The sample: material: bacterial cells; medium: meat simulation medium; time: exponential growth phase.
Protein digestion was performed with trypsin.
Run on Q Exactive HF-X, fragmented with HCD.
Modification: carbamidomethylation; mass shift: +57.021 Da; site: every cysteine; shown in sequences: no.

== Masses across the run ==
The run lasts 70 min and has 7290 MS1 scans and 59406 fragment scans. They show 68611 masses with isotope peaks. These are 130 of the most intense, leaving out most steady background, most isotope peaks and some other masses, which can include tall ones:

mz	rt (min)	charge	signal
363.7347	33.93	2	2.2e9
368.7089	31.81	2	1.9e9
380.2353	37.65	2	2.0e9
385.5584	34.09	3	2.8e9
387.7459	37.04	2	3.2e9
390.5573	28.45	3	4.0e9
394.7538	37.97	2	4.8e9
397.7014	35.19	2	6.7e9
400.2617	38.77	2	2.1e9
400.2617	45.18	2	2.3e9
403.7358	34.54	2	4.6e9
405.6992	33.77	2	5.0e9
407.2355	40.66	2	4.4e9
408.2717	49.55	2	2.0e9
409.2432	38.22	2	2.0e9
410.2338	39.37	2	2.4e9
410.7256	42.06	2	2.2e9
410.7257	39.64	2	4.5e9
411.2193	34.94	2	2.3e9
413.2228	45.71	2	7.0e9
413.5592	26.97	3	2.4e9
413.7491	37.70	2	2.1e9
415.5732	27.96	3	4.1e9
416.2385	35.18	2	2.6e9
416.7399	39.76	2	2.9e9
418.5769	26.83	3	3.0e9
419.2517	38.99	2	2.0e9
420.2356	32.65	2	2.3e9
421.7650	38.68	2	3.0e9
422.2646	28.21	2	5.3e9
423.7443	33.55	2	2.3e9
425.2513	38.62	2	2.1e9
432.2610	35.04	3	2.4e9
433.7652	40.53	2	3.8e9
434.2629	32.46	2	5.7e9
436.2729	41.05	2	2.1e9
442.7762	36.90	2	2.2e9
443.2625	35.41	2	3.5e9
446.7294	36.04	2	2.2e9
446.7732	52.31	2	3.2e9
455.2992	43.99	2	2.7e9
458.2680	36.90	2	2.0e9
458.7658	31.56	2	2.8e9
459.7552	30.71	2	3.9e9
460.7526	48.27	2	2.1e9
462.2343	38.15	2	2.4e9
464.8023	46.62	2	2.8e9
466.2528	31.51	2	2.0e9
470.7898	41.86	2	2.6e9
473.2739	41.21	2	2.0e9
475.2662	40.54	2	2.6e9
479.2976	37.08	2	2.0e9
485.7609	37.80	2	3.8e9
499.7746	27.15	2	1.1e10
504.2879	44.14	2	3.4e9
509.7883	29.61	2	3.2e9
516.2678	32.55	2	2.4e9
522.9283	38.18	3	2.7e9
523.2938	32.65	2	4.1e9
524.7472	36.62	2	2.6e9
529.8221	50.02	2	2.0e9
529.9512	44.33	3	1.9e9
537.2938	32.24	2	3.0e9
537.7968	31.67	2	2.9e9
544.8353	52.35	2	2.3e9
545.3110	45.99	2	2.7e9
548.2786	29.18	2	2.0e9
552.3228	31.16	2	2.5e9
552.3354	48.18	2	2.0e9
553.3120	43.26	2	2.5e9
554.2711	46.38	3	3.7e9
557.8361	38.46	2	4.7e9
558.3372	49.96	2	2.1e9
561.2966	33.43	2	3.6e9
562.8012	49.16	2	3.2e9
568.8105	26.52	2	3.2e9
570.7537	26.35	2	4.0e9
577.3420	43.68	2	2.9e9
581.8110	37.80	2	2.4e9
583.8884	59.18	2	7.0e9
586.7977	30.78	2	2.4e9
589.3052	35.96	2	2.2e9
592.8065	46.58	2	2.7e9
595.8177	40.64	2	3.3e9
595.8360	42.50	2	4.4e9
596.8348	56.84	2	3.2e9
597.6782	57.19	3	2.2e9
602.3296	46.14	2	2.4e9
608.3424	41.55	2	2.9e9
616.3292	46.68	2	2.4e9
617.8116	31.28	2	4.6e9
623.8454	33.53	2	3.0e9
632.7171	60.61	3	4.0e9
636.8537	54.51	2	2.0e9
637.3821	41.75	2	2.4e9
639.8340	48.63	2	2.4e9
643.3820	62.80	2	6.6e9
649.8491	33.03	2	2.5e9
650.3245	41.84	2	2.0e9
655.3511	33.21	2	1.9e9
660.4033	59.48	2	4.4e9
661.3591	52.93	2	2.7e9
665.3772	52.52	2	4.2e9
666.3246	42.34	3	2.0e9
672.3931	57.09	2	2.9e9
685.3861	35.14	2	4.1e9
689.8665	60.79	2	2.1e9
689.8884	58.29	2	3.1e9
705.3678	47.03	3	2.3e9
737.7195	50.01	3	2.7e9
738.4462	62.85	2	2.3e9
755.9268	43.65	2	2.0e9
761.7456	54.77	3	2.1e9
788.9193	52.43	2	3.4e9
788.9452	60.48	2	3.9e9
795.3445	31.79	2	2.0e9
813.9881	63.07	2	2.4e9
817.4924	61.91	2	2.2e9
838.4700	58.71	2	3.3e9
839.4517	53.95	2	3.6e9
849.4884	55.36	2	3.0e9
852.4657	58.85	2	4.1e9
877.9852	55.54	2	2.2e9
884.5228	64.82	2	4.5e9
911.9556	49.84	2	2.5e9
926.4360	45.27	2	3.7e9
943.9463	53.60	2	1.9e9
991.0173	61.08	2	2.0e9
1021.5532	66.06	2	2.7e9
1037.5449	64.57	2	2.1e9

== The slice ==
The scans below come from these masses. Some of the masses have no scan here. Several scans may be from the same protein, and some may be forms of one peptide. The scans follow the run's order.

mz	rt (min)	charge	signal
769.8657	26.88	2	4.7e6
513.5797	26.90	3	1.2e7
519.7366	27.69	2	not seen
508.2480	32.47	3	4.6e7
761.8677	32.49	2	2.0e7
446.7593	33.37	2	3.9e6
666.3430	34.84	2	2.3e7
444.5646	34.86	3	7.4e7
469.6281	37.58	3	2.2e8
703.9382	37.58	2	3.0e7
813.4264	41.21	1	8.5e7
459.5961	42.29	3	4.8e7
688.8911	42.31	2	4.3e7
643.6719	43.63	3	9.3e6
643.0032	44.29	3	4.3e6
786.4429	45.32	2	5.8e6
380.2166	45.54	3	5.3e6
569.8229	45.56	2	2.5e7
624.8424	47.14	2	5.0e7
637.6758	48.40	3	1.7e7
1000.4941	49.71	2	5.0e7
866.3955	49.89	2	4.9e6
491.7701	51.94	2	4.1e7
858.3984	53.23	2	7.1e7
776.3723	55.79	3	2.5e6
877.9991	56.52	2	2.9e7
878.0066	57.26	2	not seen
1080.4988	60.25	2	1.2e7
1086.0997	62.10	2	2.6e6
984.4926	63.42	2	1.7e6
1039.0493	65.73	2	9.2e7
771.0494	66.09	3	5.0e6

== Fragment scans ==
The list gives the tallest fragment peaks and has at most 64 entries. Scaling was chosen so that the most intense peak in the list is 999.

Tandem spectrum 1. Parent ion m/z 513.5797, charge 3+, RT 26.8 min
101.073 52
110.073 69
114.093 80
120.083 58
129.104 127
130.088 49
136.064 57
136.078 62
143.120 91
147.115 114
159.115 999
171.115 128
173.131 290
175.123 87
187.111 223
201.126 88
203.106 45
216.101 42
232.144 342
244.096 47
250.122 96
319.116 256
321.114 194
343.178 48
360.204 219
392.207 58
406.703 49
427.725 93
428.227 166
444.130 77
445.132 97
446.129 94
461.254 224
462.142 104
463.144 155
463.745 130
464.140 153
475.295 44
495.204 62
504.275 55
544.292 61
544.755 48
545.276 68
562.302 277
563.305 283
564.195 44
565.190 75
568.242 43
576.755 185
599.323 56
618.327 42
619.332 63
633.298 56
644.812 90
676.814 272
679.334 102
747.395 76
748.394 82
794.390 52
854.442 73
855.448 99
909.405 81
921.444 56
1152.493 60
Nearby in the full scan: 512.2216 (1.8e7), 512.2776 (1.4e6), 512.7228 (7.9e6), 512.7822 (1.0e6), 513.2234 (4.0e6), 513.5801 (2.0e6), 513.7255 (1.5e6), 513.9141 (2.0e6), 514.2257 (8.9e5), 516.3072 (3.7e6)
Peptide: SVSLNEDGM(ox)DKAEK, high
Peak identities:
m/z 159.12: a2
m/z 676.81: y12++
m/z 187.11: b2
m/z 576.76: y10++
m/z 129.10: y1-H2O
m/z 147.12: y1
m/z 644.81: y12-CH4SO++
m/z 909.41: y8
m/z 1152.49: y10
m/z 633.30: y11++
m/z 794.39: y7
m/z 130.09: y1-NH3
m/z 544.76: y10-CH4SO++
m/z 475.30: y4
m/z 568.24: y10-NH3++

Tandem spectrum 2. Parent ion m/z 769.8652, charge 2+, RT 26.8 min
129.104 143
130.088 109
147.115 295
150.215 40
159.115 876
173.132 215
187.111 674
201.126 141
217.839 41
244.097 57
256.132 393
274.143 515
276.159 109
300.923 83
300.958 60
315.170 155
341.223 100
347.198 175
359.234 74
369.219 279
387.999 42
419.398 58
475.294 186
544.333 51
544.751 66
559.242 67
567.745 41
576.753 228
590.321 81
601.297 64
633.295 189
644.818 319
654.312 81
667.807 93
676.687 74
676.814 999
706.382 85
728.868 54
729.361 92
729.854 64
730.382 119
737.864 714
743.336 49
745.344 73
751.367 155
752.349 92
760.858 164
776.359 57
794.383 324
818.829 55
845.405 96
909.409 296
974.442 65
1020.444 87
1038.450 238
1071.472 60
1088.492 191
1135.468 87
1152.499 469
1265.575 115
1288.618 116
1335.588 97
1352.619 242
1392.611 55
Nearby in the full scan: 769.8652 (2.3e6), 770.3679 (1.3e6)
Same neutral mass as scan 1, in a different charge state and at about the same time. Shared peaks include scan 1's y1, y4, y7, y8, y10, y10++, y11++ and y12++.
Peptide: SVSLNEDGM(ox)DKAEK, very high
Peak identities:
m/z 676.81: y12++
m/z 159.12: a2
m/z 737.86: precursor-CH4SO++
m/z 187.11: b2
m/z 274.14: b3
m/z 1152.50: y10
m/z 256.13: b3-H2O
m/z 794.38: y7
m/z 644.82: y12-CH4SO++
m/z 909.41: y8
m/z 147.12: y1
m/z 369.22: b4-H2O
m/z 1352.62: y12
m/z 1038.45: y9
m/z 576.75: y10++
m/z 173.13: int(SL-CO)
m/z 633.30: y11++
m/z 475.29: y4
m/z 347.20: y3
m/z 760.86: precursor-H2O++
m/z 315.17: int(SLN)
m/z 129.10: y1-H2O
m/z 201.13: int(SL)
m/z 730.38: y7-CH4SO
m/z 1288.62: y12-CH4SO
m/z 1265.58: y11
m/z 130.09: y1-NH3
m/z 276.16: y2
m/z 1335.59: y12-NH3
m/z 667.81: y12-H2O++
m/z 1020.44: y9-H2O
m/z 1135.47: y10-NH3
m/z 590.32: y5
m/z 745.34: b7
m/z 544.75: y10-CH4SO++
m/z 601.30: y11-CH4SO++
m/z 244.10: int(NE)
m/z 1392.61: b13
m/z 567.75: y10-H2O++

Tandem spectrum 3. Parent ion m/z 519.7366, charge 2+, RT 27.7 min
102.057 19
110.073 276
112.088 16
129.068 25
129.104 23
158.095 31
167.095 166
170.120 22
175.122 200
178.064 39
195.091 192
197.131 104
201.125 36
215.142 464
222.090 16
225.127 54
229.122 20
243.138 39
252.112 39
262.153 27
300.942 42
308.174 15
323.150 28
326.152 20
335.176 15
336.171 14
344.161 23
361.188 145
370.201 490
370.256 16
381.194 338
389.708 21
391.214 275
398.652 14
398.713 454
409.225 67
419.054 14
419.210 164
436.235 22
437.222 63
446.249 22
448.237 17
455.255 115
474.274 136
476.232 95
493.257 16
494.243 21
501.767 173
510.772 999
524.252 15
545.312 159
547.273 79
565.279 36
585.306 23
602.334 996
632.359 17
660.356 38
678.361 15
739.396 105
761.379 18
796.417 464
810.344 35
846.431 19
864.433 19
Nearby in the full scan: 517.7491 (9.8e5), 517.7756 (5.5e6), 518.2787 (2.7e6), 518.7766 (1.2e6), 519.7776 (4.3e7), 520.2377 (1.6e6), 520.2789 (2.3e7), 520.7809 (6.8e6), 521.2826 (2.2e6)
Peptide: no confident match

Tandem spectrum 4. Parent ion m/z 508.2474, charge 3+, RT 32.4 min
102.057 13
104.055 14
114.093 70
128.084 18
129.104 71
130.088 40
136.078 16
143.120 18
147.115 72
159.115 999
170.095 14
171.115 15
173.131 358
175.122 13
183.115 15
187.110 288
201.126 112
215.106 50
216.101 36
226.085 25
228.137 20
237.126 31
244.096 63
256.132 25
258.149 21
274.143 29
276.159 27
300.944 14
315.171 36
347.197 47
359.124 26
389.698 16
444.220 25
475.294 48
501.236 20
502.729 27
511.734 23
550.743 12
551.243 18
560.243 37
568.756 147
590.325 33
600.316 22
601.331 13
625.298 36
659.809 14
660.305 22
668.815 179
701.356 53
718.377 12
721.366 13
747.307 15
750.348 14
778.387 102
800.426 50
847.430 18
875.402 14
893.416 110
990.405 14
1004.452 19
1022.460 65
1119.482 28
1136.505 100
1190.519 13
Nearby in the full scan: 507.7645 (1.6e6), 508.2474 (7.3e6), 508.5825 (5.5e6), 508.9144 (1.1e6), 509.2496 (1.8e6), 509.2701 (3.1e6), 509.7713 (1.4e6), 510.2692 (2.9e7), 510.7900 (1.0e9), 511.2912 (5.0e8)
Compared with scan 2, the neutral mass is about 16.00 Da lighter. Recurring here: that scan's b2, b3, y1, y2, y3, y4 and y5. Shifted by that mass, divided by the ion's charge: scan 2's y7 to 778.39, y8 to 893.42, y9 to 1022.46, y10 to 1136.51, y10++ to 568.76.
Peptide: SVSLNEDGMDKAEK, very high
Peak identities:
m/z 159.12: a2
m/z 173.13: int(SL-CO)
m/z 187.11: b2
m/z 668.82: y12++
m/z 568.76: y10++
m/z 201.13: int(SL)
m/z 893.42: y8
m/z 778.39: y7
m/z 1136.51: y10
m/z 147.12: y1
m/z 129.10: y1-H2O
m/z 1022.46: y9
m/z 244.10: int(NE)
m/z 475.29: y4
m/z 347.20: y3
m/z 130.09: y1-NH3
m/z 560.24: y10-NH3++
m/z 625.30: y11++
m/z 315.17: int(SLN)
m/z 216.10: int(NE-CO)
m/z 590.33: y5
m/z 274.14: b3
m/z 1119.48: y10-NH3
m/z 502.73: y9-H2O++
m/z 276.16: y2
m/z 359.12: int(NED)
m/z 226.09: int(NE-H2O)
m/z 256.13: b3-H2O
m/z 511.73: y9++
m/z 660.31: y12-NH3++
m/z 258.15: y2-H2O
m/z 228.14: int(LN)
m/z 1004.45: y9-H2O
m/z 389.70: y7++
m/z 183.12: int(SL-H2O)
m/z 659.81: y12-H2O++
m/z 104.06: imm. M
m/z 875.40: y8-H2O
m/z 102.06: imm. E
m/z 721.37: y6

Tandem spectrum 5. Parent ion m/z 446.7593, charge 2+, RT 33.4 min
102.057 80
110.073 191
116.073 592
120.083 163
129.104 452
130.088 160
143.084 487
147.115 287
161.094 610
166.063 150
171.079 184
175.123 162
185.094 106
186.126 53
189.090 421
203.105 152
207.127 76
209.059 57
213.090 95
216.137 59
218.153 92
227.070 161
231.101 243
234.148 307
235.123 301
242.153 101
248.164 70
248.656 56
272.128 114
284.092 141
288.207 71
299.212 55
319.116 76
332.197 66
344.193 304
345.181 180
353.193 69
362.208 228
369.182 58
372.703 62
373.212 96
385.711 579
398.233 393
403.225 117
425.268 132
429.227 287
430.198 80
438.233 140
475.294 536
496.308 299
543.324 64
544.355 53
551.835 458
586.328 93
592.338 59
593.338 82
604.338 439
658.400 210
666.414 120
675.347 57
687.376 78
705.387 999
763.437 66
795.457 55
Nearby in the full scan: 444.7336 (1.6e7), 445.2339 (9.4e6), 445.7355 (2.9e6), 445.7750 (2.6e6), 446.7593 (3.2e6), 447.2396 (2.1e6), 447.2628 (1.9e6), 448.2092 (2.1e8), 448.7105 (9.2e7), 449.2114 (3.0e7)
Peptide: PHNVLNAK, very high
Peak identities:
m/z 129.10: y1-H2O
m/z 398.23: y7++
m/z 235.12: b2
m/z 147.12: y1
m/z 658.40: y6
m/z 110.07: imm. H
m/z 130.09: y1-NH3
m/z 218.15: y2
m/z 207.13: a2
m/z 332.20: y3
m/z 795.46: y7
m/z 544.36: y5

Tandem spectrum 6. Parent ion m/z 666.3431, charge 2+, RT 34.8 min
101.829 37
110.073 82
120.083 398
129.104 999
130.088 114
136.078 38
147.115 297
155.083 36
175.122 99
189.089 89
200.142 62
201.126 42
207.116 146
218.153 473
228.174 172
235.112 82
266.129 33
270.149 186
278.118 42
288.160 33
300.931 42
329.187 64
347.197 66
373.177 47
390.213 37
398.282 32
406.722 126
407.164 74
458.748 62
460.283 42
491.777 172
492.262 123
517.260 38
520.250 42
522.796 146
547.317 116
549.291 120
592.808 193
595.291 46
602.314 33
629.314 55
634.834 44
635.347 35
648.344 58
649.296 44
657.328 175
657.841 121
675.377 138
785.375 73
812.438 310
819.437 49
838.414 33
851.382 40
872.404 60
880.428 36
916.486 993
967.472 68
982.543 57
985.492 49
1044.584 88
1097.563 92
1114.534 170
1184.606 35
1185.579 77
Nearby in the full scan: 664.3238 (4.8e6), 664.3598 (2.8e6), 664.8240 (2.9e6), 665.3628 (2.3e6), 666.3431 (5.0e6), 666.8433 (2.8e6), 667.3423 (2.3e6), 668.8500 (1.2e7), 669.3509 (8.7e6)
Peptide: FSDGLHQSLEAK, very high
Peak identities:
m/z 129.10: y1-H2O
m/z 218.15: y2
m/z 120.08: imm. F
m/z 812.44: y7
m/z 147.12: y1
m/z 592.81: y11++
m/z 491.78: y9++
m/z 1114.53: b10
m/z 207.12: a2
m/z 675.38: y6
m/z 406.72: y7++
m/z 549.29: y10++
m/z 547.32: y5
m/z 130.09: y1-NH3
m/z 110.07: imm. H
m/z 235.11: b2
m/z 1185.58: b11
m/z 407.16: b4
m/z 785.38: b7
m/z 967.47: b9-H2O
m/z 347.20: y3
m/z 329.19: y3-H2O
m/z 200.14: y2-H2O
m/z 872.40: b8
m/z 982.54: y9
m/z 985.49: b9
m/z 373.18: int(SDGL)
m/z 460.28: y4
m/z 520.25: b5
m/z 201.13: y2-NH3
m/z 1184.61: y11
m/z 266.13: int(HQ)

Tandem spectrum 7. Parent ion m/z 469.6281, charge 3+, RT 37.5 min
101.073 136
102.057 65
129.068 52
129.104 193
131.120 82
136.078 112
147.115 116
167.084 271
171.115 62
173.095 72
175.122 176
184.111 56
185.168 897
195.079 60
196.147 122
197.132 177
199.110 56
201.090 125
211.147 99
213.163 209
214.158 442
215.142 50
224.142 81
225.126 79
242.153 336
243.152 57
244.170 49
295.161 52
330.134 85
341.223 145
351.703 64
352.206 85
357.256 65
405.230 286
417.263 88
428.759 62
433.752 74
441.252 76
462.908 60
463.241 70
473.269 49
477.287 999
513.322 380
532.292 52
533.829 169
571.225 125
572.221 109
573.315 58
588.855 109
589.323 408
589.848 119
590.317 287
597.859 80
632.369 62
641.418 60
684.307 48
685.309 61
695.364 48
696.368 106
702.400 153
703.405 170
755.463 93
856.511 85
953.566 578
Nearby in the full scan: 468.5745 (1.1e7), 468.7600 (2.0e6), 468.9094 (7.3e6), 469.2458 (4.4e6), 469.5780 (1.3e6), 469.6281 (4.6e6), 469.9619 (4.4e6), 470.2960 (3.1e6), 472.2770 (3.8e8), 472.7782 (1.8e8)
Peptide: VIQIPTNKPIQR, very high
Peak identities:
m/z 477.29: y8++
m/z 185.17: a2
m/z 953.57: y8
m/z 214.16: int(IQ-CO)
m/z 513.32: y4
m/z 242.15: int(IQ)
m/z 213.16: b2
m/z 175.12: y1
m/z 533.83: y9++
m/z 341.22: b3
m/z 101.07: imm. Q
m/z 588.86: y10-H2O++
m/z 211.15: int(IP)
m/z 755.46: y6
m/z 856.51: y7
m/z 597.86: y10++
m/z 441.25: int(PTNK)
m/z 171.12: int(PT-CO)
m/z 428.76: y7++
m/z 641.42: y5
m/z 199.11: int(PT)

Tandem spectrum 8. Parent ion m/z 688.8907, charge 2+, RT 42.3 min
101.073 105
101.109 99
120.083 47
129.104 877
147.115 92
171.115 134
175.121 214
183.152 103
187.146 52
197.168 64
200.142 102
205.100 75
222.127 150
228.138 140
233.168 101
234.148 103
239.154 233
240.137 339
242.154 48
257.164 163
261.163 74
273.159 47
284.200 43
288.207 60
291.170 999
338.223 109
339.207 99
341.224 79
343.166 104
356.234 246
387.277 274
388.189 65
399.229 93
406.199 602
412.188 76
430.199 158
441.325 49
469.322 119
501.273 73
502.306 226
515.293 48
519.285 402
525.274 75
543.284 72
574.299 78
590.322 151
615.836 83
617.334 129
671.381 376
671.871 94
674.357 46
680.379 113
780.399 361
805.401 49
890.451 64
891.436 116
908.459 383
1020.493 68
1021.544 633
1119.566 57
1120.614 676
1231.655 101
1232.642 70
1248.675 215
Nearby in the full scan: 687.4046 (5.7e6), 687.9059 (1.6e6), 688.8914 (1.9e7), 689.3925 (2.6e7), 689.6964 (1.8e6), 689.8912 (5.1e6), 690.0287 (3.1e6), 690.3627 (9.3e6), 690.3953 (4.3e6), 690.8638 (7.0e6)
Peptide: KQVLQYDDVLR, very high
Peak identities:
m/z 1120.61: y9
m/z 1021.54: y8
m/z 908.46: y7
m/z 780.40: y6
m/z 240.14: b2-NH3
m/z 387.28: y3
m/z 356.23: b3
m/z 239.15: b2-H2O
m/z 502.31: y4
m/z 1248.68: y10
m/z 175.12: y1
m/z 257.16: b2
m/z 228.14: int(QV)
m/z 617.33: y5
m/z 469.32: b4
m/z 891.44: y7-NH3
m/z 680.38: precursor-NH3++
m/z 338.22: b3-H2O
m/z 101.07: imm. Q
m/z 200.14: int(QV-CO)
m/z 1231.66: y10-NH3
m/z 101.11: a1
m/z 339.21: b3-NH3
m/z 615.84: y10-H2O++
m/z 341.22: int(QVL)
m/z 890.45: y7-H2O
m/z 288.21: y2
m/z 441.33: a4
m/z 242.15: int(LQ)

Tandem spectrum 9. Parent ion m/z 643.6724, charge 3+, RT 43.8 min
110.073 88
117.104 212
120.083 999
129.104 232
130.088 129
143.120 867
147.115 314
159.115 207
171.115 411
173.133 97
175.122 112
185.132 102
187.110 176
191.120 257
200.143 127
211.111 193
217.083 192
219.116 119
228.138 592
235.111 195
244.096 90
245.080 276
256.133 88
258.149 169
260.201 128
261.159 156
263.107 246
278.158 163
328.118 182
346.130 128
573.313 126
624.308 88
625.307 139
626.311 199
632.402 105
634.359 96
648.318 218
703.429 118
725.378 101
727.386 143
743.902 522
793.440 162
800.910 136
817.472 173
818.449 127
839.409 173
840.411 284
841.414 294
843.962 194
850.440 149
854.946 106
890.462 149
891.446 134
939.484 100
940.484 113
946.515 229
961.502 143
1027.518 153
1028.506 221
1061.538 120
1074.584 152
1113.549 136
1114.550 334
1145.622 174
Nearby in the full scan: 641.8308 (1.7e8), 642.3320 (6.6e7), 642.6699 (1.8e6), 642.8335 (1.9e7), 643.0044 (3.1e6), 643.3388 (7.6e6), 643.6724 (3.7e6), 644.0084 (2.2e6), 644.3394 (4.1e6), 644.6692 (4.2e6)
Peptide: VQVM(ox)GGVVLHEGNIAEMK isolated at M+2, high
Peak identities:
m/z 228.14: b2
m/z 147.12: y1
m/z 129.10: y1-H2O
m/z 1028.51: y9
m/z 211.11: b2-NH3
m/z 278.16: y2
m/z 850.44: y16++
m/z 727.39: y14++
m/z 800.91: y15++
m/z 130.09: y1-NH3
m/z 200.14: a2
m/z 573.31: y5-H2O
m/z 110.07: imm. H

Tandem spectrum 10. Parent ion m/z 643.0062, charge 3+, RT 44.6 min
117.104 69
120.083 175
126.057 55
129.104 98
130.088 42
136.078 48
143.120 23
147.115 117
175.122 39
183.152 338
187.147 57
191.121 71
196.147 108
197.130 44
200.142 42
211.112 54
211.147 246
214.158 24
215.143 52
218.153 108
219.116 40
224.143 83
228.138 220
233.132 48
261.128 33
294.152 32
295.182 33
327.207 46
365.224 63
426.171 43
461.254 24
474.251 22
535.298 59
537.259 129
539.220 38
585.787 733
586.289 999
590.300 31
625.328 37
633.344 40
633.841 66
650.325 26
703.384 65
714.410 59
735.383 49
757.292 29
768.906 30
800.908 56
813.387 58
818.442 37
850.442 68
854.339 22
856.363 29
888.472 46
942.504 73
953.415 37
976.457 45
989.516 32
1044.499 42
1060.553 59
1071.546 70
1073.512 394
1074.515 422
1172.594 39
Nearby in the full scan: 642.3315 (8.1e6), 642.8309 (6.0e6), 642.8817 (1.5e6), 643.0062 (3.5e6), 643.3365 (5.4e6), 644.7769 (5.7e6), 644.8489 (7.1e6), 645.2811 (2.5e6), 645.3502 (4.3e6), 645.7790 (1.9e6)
Peptide: VQVMGGVVLHEGNIAEM(ox)K, high
Peak identities:
m/z 228.14: b2
m/z 147.12: y1
m/z 129.10: y1-H2O
m/z 850.44: y16++
m/z 703.38: y14-CH4SO++
m/z 800.91: y15++
m/z 211.11: b2-NH3
m/z 735.38: y14++
m/z 327.21: b3
m/z 1044.50: y9
m/z 200.14: a2
m/z 130.09: y1-NH3
m/z 818.44: y16-CH4SO++
m/z 294.15: y2
m/z 590.30: y5-NH3
m/z 768.91: y15-CH4SO++
Apparently also in the isolation window: IPPYYDSMVAK, 2+, precursor 642.33. Ions: b2 211.15, y2 218.15, y5 535.30, y6 650.33, y8 976.46, y9 1073.51

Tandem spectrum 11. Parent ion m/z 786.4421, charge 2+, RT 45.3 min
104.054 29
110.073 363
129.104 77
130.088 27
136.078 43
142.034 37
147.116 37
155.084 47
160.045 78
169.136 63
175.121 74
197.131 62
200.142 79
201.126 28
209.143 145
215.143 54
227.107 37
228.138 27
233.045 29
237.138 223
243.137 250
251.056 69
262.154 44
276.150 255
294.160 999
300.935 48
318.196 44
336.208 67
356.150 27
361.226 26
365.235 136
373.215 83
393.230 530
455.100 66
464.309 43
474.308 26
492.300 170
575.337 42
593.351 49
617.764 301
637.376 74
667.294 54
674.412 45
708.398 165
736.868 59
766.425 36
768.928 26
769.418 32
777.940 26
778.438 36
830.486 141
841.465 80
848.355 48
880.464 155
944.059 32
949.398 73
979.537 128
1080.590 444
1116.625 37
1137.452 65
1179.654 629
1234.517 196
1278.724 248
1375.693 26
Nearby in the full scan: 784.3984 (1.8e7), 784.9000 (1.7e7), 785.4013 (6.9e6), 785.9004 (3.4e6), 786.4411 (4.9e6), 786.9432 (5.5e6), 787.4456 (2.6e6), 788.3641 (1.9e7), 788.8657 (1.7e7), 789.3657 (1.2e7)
Peptide: GVHVVTVNEYLVSR, very high
Peak identities:
m/z 294.16: b3
m/z 1179.65: y10
m/z 393.23: b4
m/z 1080.59: y9
m/z 110.07: imm. H
m/z 276.15: b3-H2O
m/z 1278.72: y11
m/z 237.14: int(VH)
m/z 492.30: b5
m/z 708.40: y12++
m/z 880.46: y7
m/z 209.14: int(VH-CO)
m/z 365.24: a4
m/z 979.54: y8
m/z 129.10: a2
m/z 175.12: y1
m/z 637.38: y5
m/z 336.21: int(VHV)
m/z 593.35: b6
m/z 674.41: b7-H2O
m/z 262.15: y2
m/z 136.08: imm. Y
m/z 575.34: b6-H2O
m/z 766.43: y6
m/z 201.13: int(VT)
m/z 474.31: y4
m/z 361.23: y3

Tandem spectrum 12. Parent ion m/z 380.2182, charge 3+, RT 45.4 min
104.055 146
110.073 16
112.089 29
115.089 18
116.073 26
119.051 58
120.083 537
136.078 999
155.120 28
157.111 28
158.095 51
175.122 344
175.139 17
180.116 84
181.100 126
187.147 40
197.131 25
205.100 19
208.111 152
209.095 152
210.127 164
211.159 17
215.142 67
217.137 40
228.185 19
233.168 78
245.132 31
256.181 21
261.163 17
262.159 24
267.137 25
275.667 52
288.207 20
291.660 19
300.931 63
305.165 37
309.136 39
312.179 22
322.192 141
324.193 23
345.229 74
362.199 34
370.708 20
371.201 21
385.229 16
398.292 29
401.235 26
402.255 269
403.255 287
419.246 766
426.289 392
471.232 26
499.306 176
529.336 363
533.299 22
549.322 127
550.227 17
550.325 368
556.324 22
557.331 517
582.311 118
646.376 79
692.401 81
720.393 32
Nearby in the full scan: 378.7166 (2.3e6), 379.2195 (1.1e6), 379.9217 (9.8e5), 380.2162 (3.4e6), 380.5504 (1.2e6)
Peptide: RVLGMYPFR, very high
Peak identities:
m/z 136.08: imm. Y
m/z 419.25: y3
m/z 120.08: imm. F
m/z 557.33: b5
m/z 426.29: b4
m/z 529.34: a5
m/z 175.12: y1
m/z 210.13: y3++
m/z 104.06: imm. M
m/z 322.19: y2
m/z 582.31: y4
m/z 692.40: a6
m/z 158.10: y1-NH3
m/z 217.14: int(PF-CO)
m/z 305.17: y2-NH3
m/z 720.39: b6
m/z 245.13: int(PF)
m/z 398.29: a4
m/z 112.09: imm. R-NH3
m/z 157.11: y1-H2O
m/z 401.24: y3-H2O
m/z 256.18: b2
m/z 291.66: y4++
m/z 228.19: a2

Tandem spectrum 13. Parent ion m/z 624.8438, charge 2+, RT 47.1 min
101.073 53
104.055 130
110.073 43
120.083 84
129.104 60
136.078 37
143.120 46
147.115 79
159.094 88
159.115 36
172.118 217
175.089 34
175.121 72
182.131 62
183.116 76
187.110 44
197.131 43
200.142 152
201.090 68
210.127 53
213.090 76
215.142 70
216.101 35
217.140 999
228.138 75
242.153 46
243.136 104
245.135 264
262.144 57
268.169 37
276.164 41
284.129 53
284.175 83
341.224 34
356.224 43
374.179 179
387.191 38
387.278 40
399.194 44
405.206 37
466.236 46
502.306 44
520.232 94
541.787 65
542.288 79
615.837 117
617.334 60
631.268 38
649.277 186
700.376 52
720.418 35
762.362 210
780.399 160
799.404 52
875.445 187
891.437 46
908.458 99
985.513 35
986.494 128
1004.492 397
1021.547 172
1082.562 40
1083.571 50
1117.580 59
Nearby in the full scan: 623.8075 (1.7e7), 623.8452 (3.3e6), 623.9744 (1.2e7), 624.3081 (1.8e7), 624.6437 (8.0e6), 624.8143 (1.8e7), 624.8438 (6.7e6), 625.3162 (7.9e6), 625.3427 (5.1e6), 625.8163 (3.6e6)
Relative to scan 8, the neutral mass is about 128.09 Da lighter. Shared peaks include that scan's y1, y3, y4, y5, y6, y7 and y8. Shifted by that mass: scan 8's b3 to 228.14 (b2 here), b4 to 341.22 (b3 here).
Peptide: QVLQYDDVLR, very high
Peak identities:
m/z 1021.55: y8
m/z 780.40: y6
m/z 200.14: a2
m/z 615.84: precursor-H2O++
m/z 908.46: y7
m/z 228.14: b2
m/z 175.12: y1
m/z 617.33: y5
m/z 101.07: a1
m/z 210.13: b2-H2O
m/z 891.44: y7-NH3
m/z 502.31: y4
m/z 387.28: y3
m/z 136.08: imm. Y
m/z 341.22: b3

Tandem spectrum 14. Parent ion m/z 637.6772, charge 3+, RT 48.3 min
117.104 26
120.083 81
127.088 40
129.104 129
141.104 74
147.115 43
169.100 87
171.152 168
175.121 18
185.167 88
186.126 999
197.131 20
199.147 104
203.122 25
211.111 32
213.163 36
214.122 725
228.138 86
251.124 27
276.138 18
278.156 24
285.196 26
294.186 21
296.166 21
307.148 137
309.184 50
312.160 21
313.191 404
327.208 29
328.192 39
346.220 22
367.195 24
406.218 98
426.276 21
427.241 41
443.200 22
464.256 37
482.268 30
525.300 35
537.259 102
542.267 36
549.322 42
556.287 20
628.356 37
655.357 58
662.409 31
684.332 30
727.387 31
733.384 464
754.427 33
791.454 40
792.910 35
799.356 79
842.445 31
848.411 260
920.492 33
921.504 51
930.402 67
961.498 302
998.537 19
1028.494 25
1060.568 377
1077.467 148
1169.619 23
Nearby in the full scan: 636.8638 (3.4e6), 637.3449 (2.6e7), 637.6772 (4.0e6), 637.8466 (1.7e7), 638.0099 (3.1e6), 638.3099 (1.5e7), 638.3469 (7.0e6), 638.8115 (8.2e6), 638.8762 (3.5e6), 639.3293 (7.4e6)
Against scan 10, the neutral mass is about 15.99 Da lighter. The peaks in common include that scan's b2, b3 and y1. Shifted by that mass, divided by the ion's charge: that scan's y9 to 1028.49, y14++ to 727.39, y15++ to 792.91, y16++ to 842.45.
Peptide: VQVMGGVVLHEGNIAEMK, high
Peak identities:
m/z 129.10: y1-H2O
m/z 228.14: b2
m/z 147.12: y1
m/z 792.91: y15++
m/z 211.11: b2-NH3
m/z 727.39: y14++
m/z 842.45: y16++
m/z 327.21: b3
m/z 1028.49: y9
m/z 278.16: y2
m/z 296.17: y5++
Apparently also in the isolation window: NVVIDPVMVCK, 2+, precursor 637.34. Ions: b2 214.12, y2 307.15, b3 313.19, y3 406.22, b4 426.28, y4 537.26, y6 733.38, y7 848.41, y8 961.50, y9 1060.57

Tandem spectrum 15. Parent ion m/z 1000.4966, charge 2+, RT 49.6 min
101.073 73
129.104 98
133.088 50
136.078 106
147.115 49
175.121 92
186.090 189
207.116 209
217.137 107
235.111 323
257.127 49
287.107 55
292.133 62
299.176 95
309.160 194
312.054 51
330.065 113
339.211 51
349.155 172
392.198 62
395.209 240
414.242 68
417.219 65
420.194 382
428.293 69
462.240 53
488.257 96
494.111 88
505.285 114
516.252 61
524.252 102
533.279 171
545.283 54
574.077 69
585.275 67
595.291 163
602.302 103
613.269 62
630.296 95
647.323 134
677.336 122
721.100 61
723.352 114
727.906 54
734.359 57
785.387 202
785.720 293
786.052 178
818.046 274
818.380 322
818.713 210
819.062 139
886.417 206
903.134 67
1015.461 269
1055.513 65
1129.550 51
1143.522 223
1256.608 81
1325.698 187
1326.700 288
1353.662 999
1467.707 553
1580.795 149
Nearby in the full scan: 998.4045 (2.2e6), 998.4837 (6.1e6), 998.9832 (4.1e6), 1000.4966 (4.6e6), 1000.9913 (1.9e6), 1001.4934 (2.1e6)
Peptide: AYGQINPLQEYQAEGYR, very high
Peak identities:
m/z 1353.66: y11
m/z 1467.71: y12
m/z 420.19: b4
m/z 235.11: b2
m/z 1015.46: y8
m/z 395.21: y3
m/z 1143.52: y9
m/z 207.12: a2
m/z 886.42: y7
m/z 186.09: int(GQ)
m/z 349.16: int(YGQ)
m/z 533.28: b5
m/z 595.29: y5
m/z 1580.80: y13
m/z 647.32: b6
m/z 677.34: y11++
m/z 723.35: y6
m/z 505.29: a5
m/z 136.08: imm. Y
m/z 524.25: y4
m/z 630.30: b6-NH3
m/z 299.18: int(GQI)
m/z 175.12: y1
m/z 1256.61: y10
m/z 101.07: imm. Q
m/z 292.13: b3
m/z 392.20: a4
m/z 516.25: b5-NH3
m/z 734.36: y12++
m/z 462.24: int(YGQI)

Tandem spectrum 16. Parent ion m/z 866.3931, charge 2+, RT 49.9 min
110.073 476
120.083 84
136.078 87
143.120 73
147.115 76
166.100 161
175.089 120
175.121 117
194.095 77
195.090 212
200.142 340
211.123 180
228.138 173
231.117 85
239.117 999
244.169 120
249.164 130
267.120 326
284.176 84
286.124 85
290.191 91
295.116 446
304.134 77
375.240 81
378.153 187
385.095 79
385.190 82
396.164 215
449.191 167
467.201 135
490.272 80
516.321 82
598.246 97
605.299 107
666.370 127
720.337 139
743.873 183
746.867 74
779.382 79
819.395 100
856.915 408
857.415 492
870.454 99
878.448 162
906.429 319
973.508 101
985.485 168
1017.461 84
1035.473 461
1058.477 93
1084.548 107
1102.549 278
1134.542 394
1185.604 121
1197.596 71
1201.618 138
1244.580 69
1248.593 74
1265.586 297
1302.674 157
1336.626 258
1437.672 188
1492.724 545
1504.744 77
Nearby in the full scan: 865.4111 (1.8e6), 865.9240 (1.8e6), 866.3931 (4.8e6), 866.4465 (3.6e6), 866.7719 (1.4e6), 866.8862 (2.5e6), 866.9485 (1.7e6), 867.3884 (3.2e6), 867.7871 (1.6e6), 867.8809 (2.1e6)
Peptide: M(ox)FTAMVESVDDDVTR, very high
Peak identities:
m/z 1035.47: y9
m/z 295.12: b2
m/z 1134.54: y10
m/z 267.12: a2
m/z 906.43: y8
m/z 1265.59: y11
m/z 1336.63: y12
m/z 396.16: b3
m/z 1437.67: y13
m/z 378.15: b3-H2O
m/z 449.19: b4-H2O
m/z 467.20: b4
m/z 175.12: y1
m/z 605.30: y5
m/z 819.40: y7
m/z 598.25: b5
m/z 231.12: b2-CH4SO
m/z 286.12: int(TAM-H2O)
m/z 1017.46: y9-H2O
m/z 120.08: imm. F
m/z 375.24: y3
m/z 490.27: y4
m/z 304.13: int(TAM)

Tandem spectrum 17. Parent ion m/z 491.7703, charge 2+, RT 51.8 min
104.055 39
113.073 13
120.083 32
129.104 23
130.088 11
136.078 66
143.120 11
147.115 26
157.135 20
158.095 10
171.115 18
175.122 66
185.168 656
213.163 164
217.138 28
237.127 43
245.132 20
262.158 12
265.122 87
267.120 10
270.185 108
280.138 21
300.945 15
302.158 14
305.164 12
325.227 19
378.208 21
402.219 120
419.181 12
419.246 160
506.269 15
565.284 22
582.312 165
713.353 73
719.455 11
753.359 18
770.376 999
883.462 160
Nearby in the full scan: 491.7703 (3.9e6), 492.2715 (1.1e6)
Against scan 12, the neutral mass is about 156.11 Da lighter. Shared peaks include that scan's y1, y3 and y4. Shifted by that mass: that scan's b4 to 270.19 (b3 here).
Peptide: VLGMYPFR, very high
Peak identities:
m/z 770.38: y6
m/z 185.17: a2
m/z 582.31: y4
m/z 213.16: b2
m/z 883.46: y7
m/z 419.25: y3
m/z 402.22: y3-NH3
m/z 270.19: b3
m/z 713.35: y5
m/z 175.12: y1
m/z 136.08: imm. Y
m/z 104.06: imm. M
m/z 120.08: imm. F
m/z 217.14: int(PF-CO)
m/z 565.28: y4-NH3
m/z 245.13: int(PF)
m/z 171.12: int(LG)
m/z 302.16: int(LGM)
m/z 305.16: y2-NH3
m/z 143.12: int(LG-CO)
m/z 158.10: y1-NH3

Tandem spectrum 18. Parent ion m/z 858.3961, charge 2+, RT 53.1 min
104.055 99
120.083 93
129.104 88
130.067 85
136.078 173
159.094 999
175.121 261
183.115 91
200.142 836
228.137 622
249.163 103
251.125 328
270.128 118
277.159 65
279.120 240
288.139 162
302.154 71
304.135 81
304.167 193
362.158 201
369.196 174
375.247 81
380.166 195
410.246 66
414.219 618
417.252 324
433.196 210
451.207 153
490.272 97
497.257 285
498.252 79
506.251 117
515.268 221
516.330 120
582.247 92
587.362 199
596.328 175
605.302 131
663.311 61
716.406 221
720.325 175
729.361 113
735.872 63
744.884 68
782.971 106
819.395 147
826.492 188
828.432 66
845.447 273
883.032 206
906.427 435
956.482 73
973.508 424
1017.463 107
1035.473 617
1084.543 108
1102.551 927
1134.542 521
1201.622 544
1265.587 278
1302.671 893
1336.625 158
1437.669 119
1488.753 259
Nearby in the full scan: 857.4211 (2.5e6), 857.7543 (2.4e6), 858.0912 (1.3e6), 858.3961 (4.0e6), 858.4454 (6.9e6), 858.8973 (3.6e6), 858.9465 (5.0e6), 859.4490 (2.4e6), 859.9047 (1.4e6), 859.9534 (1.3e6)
Compared with scan 16, the neutral mass is about 15.99 Da lighter. Shared peaks include that scan's y5, y7, y8, y9, y10, y11, y12 and y13. Moved by the same mass: scan 16's b2 to 279.12, b3 to 380.17, b4 to 451.21, b5 to 582.25.
Peptide: MFTAMVESVDDDVTR, very high
Peak identities:
m/z 1035.47: y9
m/z 1134.54: y10
m/z 906.43: y8
m/z 251.13: a2
m/z 1265.59: y11
m/z 175.12: y1
m/z 279.12: b2
m/z 433.20: b4-H2O
m/z 362.16: b3-H2O
m/z 380.17: b3
m/z 720.33: y6
m/z 1336.63: y12
m/z 451.21: b4
m/z 819.40: y7
m/z 605.30: y5
m/z 1437.67: y13
m/z 1017.46: y9-H2O
m/z 104.06: imm. M
m/z 490.27: y4
m/z 120.08: imm. F
m/z 582.25: b5
m/z 304.14: int(TAM)
m/z 663.31: b6-H2O
Apparently also in the isolation window: NLWTVEQEEAVIER, 2+, precursor 858.45. Ions: b2 228.14, y2 304.17, b3 414.22, y3 417.25, b4 515.27, y5 587.36, y6 716.41, y7 845.45, y8 973.51, y9 1102.55, y10 1201.62, y11 1302.67, y12 1488.75

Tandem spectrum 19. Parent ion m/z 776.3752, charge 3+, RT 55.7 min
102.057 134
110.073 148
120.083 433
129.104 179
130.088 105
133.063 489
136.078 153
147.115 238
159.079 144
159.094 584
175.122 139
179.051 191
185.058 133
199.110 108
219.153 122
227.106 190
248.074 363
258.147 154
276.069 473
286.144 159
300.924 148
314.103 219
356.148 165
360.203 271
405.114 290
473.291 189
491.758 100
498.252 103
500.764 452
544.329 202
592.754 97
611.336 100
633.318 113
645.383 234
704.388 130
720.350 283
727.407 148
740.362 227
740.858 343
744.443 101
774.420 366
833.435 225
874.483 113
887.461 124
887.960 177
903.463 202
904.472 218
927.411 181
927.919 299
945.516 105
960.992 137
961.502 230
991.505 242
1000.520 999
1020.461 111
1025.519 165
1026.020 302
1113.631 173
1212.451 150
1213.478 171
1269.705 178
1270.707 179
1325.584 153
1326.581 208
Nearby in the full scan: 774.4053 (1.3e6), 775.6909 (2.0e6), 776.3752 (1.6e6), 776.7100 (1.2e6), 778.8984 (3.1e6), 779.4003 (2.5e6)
Peptide: KADLVEAFADEM(ox)SALSDEELK, high
Peak identities:
m/z 120.08: imm. F
m/z 720.35: y6
m/z 991.51: y9
m/z 147.12: y1
m/z 833.44: y7
m/z 904.47: y8
m/z 129.10: y1-H2O
m/z 727.41: b7
m/z 102.06: imm. E
m/z 874.48: b8
m/z 633.32: y5
m/z 945.52: b9
m/z 130.09: y1-NH3

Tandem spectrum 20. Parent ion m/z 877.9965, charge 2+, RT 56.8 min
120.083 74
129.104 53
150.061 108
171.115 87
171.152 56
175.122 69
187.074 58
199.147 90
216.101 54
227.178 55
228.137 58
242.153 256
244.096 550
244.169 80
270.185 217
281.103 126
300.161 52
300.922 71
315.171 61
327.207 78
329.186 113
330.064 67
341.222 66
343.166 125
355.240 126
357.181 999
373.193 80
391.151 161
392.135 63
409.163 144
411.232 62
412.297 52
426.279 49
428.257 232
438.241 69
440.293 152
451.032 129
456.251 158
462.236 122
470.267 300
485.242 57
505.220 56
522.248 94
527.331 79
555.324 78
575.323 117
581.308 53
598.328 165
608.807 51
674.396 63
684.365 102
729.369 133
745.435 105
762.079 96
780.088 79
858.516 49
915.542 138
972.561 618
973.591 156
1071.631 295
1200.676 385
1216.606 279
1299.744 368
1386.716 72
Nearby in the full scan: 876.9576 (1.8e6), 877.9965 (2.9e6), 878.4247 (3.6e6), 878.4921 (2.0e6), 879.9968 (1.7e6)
Peptide: LGEGVVEVGGLAVIGTER, very high
Peak identities:
m/z 357.18: b4
m/z 972.56: y10
m/z 244.10: int(GEG)
m/z 1200.68: y12
m/z 1299.74: y13
m/z 1071.63: y11
m/z 242.15: int(GLA)
m/z 428.26: a5
m/z 270.19: int(VIG)
m/z 456.25: b5
m/z 915.54: y9
m/z 343.17: int(GEGV)
m/z 462.24: y4
m/z 575.32: y5
m/z 329.19: a4
m/z 745.44: y7
m/z 684.37: b7
m/z 199.15: int(VV)
m/z 171.12: b2
m/z 327.21: int(VGGL)
m/z 555.32: b6
m/z 175.12: y1
m/z 438.24: b5-H2O
m/z 341.22: int(GLAV)
m/z 674.40: y6
m/z 187.07: int(GE)
m/z 228.14: int(GGL)
m/z 171.15: int(VV-CO)
m/z 300.16: b3
m/z 858.52: y8

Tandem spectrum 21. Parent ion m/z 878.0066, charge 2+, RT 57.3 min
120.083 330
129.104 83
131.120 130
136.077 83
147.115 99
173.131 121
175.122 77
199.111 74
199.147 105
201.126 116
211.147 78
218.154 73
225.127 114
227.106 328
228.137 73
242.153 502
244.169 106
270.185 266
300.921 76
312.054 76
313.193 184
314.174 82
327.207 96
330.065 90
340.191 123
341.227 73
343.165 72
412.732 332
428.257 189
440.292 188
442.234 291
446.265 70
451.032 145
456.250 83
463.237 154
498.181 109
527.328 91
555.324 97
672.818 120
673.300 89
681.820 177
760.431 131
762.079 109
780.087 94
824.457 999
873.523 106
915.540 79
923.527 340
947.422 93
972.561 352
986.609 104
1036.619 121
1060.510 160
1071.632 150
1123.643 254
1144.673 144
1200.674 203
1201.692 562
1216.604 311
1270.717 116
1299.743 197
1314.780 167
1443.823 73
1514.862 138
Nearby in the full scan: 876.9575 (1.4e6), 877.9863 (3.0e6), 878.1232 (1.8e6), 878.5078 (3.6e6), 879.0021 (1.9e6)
The same precursor as scan 20 and at about the same time. Shared peaks include scan 20's b5, b6, y1, y9, y10, y11, y12 and y13.
Peptide: LGEGVVEVGGLAVIGTER, high
Peak identities:
m/z 972.56: y10
m/z 1200.67: y12
m/z 1299.74: y13
m/z 428.26: a5
m/z 1071.63: y11
m/z 555.32: b6
m/z 527.33: a6
m/z 456.25: b5
m/z 915.54: y9
m/z 175.12: y1

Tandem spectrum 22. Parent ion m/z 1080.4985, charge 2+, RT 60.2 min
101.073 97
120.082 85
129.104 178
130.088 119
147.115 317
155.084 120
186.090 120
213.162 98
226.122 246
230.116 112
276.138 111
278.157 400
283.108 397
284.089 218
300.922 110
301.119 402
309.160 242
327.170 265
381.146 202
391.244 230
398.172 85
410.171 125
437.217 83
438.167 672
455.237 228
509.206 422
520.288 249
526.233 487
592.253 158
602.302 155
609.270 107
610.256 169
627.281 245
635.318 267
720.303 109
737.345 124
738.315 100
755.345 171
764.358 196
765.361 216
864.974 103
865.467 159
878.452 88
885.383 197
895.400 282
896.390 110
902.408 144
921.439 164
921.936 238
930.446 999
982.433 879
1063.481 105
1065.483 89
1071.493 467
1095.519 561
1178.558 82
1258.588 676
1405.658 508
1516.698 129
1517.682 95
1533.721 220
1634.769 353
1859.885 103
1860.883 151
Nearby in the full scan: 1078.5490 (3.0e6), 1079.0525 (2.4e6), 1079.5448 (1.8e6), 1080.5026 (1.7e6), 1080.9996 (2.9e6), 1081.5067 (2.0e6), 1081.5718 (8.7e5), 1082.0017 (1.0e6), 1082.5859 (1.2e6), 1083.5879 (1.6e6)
Peptide: QGDPGATQFYLSMEDELMK, very high
Peak identities:
m/z 930.45: y16++
m/z 982.43: y8
m/z 1258.59: y10
m/z 438.17: b5-NH3
m/z 1095.52: y9
m/z 1405.66: y11
m/z 526.23: b6
m/z 1071.49: precursor-H2O++
m/z 509.21: b6-NH3
m/z 301.12: b3
m/z 278.16: y2
m/z 283.11: b3-H2O
m/z 1634.77: y13
m/z 147.12: y1
m/z 895.40: y7
m/z 635.32: y5
m/z 327.17: int(PGAT)
m/z 520.29: y4
m/z 226.12: int(PGA)
m/z 627.28: b7
m/z 921.94: y16-NH3++
m/z 391.24: y3
m/z 1533.72: y12
m/z 284.09: b3-NH3
m/z 381.15: b4-NH3
m/z 885.38: b9-NH3
m/z 764.36: y6
m/z 129.10: y1-H2O
m/z 755.35: b8
m/z 610.26: b7-NH3
m/z 921.44: y16-H2O++
m/z 602.30: int(PGATQF)
m/z 1860.88: y16 13C
m/z 902.41: b9
m/z 1516.70: y12-NH3
m/z 186.09: b2
m/z 155.08: int(PG)
m/z 130.09: y1-NH3
m/z 230.12: int(TQ)
m/z 276.14: int(QF)
m/z 609.27: b7-H2O
m/z 1859.89: y16
m/z 738.32: b8-NH3
m/z 101.07: a1
m/z 1065.48: b10
m/z 120.08: imm. F
m/z 398.17: b4
m/z 1178.56: b11

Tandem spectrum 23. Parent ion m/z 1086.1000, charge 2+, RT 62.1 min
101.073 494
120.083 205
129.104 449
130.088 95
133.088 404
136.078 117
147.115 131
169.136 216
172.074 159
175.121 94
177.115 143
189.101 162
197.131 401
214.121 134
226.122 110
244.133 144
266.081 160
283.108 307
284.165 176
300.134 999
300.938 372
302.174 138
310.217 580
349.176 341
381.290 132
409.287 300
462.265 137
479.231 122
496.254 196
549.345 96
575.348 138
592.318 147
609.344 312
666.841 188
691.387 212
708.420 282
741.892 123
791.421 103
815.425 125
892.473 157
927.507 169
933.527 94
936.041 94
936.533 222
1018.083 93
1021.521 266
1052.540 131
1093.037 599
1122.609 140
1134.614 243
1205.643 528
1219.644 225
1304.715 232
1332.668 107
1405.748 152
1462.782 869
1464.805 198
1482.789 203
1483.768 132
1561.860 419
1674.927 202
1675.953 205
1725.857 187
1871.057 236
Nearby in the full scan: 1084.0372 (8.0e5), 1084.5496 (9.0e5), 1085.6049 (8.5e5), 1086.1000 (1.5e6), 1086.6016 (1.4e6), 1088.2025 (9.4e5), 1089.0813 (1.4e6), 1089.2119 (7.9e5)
Peptide: NGQPVLVGTVAIETSELISDK isolated at M+1, very high
Peak identities:
m/z 300.13: b3
m/z 1462.78: y14
m/z 310.22: int(PVL)
m/z 1205.64: y11
m/z 101.07: imm. Q
m/z 129.10: y1-H2O
m/z 1561.86: y15
m/z 197.13: int(PV)
m/z 349.18: y3
m/z 609.34: b6
m/z 283.11: b3-NH3
m/z 409.29: int(PVLV)
m/z 708.42: b7
m/z 1021.52: y9
m/z 1134.61: y10
m/z 1871.06: y18
m/z 1304.72: y12
m/z 169.14: int(PV-CO)
m/z 691.39: b7-NH3
m/z 1674.93: y16
m/z 496.25: b5
m/z 172.07: b2
m/z 892.47: y8
m/z 1405.75: y13
m/z 592.32: b6-NH3
m/z 244.13: y2-H2O
m/z 575.35: y5
m/z 462.27: y4
m/z 147.12: y1
m/z 479.23: b5-NH3
m/z 226.12: int(QP)
m/z 791.42: y7
m/z 130.09: y1-NH3
m/z 936.04: y18++

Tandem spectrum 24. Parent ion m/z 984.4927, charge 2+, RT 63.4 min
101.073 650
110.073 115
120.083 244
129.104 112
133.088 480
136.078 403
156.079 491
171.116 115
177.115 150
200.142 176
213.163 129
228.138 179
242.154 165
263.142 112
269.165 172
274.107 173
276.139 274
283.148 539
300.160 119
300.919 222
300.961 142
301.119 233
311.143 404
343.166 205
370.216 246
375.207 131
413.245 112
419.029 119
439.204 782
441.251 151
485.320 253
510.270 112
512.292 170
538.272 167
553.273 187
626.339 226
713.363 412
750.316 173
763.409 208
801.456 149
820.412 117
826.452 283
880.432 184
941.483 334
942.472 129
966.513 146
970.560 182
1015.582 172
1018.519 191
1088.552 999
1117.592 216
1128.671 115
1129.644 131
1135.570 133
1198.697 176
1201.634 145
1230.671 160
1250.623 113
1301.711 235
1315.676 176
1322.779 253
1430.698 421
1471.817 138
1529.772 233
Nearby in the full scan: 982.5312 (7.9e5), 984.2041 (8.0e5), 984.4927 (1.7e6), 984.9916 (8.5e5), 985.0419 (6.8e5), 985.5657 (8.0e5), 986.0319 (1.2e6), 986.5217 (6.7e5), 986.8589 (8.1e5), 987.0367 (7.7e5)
Peptide: YFQVDNIFDLSNAATLH, very high
Peak identities:
m/z 1088.55: y10
m/z 439.20: b3
m/z 101.07: imm. Q
m/z 283.15: a2
m/z 156.08: y1
m/z 1430.70: y13
m/z 713.36: y7
m/z 311.14: b2
m/z 136.08: imm. Y
m/z 941.48: y9
m/z 826.45: y8
m/z 276.14: int(FQ)
m/z 370.22: y3
m/z 120.08: imm. F
m/z 1529.77: y14
m/z 626.34: y6
m/z 343.17: int(QVD)
m/z 880.43: b7
m/z 228.14: int(QV)
m/z 200.14: int(QV-CO)
m/z 1315.68: y12
m/z 750.32: b6-NH3
m/z 269.17: y2
m/z 512.29: y5
m/z 538.27: b4
m/z 441.25: y4
m/z 1201.63: y11
m/z 375.21: int(FQV)
m/z 820.41: y15-H2O++
m/z 110.07: imm. H

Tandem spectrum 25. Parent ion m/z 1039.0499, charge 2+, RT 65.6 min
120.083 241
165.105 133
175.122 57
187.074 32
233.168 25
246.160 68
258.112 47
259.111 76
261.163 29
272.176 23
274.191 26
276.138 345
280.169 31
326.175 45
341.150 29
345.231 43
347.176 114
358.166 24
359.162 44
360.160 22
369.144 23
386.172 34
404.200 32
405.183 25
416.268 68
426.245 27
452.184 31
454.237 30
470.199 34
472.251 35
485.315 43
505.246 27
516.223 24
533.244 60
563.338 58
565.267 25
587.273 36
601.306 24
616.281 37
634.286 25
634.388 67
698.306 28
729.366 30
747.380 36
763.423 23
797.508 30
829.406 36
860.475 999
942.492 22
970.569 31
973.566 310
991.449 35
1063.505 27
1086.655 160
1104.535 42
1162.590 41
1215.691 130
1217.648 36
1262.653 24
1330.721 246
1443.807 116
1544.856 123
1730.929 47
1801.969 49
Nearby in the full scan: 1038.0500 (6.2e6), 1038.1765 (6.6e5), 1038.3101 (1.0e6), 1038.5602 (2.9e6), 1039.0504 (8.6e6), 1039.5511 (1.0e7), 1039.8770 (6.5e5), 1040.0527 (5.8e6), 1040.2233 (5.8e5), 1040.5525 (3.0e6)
Peptide: FQAGETLDELLPEAFAVAR, very high
Peak identities:
m/z 860.48: y8
m/z 276.14: b2
m/z 973.57: y9
m/z 1330.72: y12
m/z 120.08: imm. F
m/z 1086.66: y10
m/z 1215.69: y11
m/z 1544.86: y14
m/z 1443.81: y13
m/z 347.18: b3
m/z 259.11: b2-NH3
m/z 246.16: y2
m/z 416.27: y4
m/z 533.24: b5
m/z 563.34: y5
m/z 175.12: y1
m/z 1801.97: y17
m/z 258.11: int(AGE)
m/z 1730.93: y16
m/z 359.16: int(AGET)
m/z 345.23: y3
m/z 1104.54: b10
m/z 616.28: b6-H2O
m/z 747.38: b7
m/z 991.45: b9
m/z 386.17: int(QAGE)
m/z 187.07: int(GE)
m/z 404.20: b4
m/z 729.37: b7-H2O
m/z 505.25: a5
m/z 634.29: b6
m/z 516.22: b5-NH3
m/z 358.17: int(LDE)
m/z 763.42: y7

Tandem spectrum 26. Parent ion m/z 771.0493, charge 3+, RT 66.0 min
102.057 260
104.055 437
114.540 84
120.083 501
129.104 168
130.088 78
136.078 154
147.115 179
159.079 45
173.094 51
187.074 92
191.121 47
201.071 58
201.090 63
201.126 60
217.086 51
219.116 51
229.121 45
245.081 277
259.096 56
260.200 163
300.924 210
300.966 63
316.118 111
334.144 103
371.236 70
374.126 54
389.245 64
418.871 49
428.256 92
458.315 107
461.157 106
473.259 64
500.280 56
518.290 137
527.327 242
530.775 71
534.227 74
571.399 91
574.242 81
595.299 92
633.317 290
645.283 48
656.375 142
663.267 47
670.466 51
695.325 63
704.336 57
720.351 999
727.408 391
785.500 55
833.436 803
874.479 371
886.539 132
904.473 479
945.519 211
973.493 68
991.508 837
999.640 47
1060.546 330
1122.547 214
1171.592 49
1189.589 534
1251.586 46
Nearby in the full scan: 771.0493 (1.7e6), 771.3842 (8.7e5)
Compared with scan 19, this peptide measures about 15.98 Da lighter. Shared peaks include that scan's b8, b9, y1, y5, y6, y7, y8 and y9.
Peptide: KADLVEAFADEMSALSDEELK, very high
Peak identities:
m/z 720.35: y6
m/z 991.51: y9
m/z 833.44: y7
m/z 1189.59: b11
m/z 120.08: imm. F
m/z 904.47: y8
m/z 104.06: imm. M
m/z 727.41: b7
m/z 874.48: b8
m/z 1060.55: b10
m/z 633.32: y5
m/z 245.08: int(DE)
m/z 102.06: imm. E
m/z 527.33: b5
m/z 1122.55: y10
m/z 945.52: b9
m/z 147.12: y1
m/z 129.10: y1-H2O
m/z 260.20: y2
m/z 656.38: b6
m/z 518.29: y4
m/z 316.12: int(ADE)
m/z 461.16: int(SDEE)
m/z 334.14: int(FAD)
m/z 595.30: b11++
m/z 428.26: b4
m/z 187.07: int(AD)
m/z 130.09: y1-NH3
m/z 530.78: b10++
m/z 371.24: y3-H2O
m/z 973.49: y9-H2O
m/z 473.26: b9++
m/z 389.25: y3
m/z 201.09: int(EA)
m/z 695.33: b13-H2O++
m/z 201.13: int(LS)
m/z 704.34: b13++
m/z 259.10: int(EE)
m/z 500.28: y4-H2O
m/z 374.13: int(DEE)
m/z 173.09: int(EA-CO)
m/z 217.09: int(DE-CO)
m/z 219.12: int(AF)
m/z 191.12: int(AF-CO)
m/z 1251.59: y11
m/z 159.08: int(SA)
m/z 229.12: int(DL)

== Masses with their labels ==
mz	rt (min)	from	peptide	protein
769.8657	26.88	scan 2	SVSLNEDGM(ox)DKAEK	secA
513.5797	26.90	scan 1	SVSLNEDGM(ox)DKAEK	secA
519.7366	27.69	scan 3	not assigned	-
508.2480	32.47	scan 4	SVSLNEDGMDKAEK	secA
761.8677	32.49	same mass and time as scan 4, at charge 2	SVSLNEDGMDKAEK	secA
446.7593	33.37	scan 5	PHNVLNAK	secA
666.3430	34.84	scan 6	FSDGLHQSLEAK	secA
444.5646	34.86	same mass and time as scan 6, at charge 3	FSDGLHQSLEAK	secA
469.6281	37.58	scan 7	VIQIPTNKPIQR	secA
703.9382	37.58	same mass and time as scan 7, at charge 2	VIQIPTNKPIQR	secA
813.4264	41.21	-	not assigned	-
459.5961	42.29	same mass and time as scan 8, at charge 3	KQVLQYDDVLR	secA
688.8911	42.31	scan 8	KQVLQYDDVLR	secA
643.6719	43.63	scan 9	VQVM(ox)GGVVLHEGNIAEMK isolated at M+2	secA
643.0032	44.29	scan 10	VQVMGGVVLHEGNIAEM(ox)K	secA
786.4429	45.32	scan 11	GVHVVTVNEYLVSR	secA
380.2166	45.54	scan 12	RVLGMYPFR	secA
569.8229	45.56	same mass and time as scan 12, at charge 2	RVLGMYPFR	secA
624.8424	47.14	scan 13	QVLQYDDVLR	secA
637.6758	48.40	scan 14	VQVMGGVVLHEGNIAEMK	secA
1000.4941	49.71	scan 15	AYGQINPLQEYQAEGYR	secA
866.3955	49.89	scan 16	M(ox)FTAMVESVDDDVTR	secA
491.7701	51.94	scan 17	VLGMYPFR	secA
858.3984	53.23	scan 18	MFTAMVESVDDDVTR	secA
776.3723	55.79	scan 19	KADLVEAFADEM(ox)SALSDEELK	secA
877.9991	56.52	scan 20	LGEGVVEVGGLAVIGTER	secA
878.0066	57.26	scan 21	LGEGVVEVGGLAVIGTER	secA
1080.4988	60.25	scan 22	QGDPGATQFYLSMEDELMK	secA
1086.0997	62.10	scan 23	NGQPVLVGTVAIETSELISDK isolated at M+1	secA
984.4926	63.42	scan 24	YFQVDNIFDLSNAATLH	secA
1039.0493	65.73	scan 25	FQAGETLDELLPEAFAVAR	secA
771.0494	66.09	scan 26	KADLVEAFADEMSALSDEELK	secA

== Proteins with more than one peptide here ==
- Scans 1, 2, 4, 5, 6, 7, 8, 9, 10, 11, 12, 13, 14, 15, 16, 17, 18, 19, 20, 21, 22, 23, 24, 25 and 26: 18 peptides of Protein translocase subunit SecA (secA, A0A1D2LTI2). These scans cover residues 22-42, 52-70, 75-101, 123-136, 257-287, 328-339, 388-399, 427-447, 454-461, 494-511, 528-546, 592-602 and 740-771 of its 836 residues.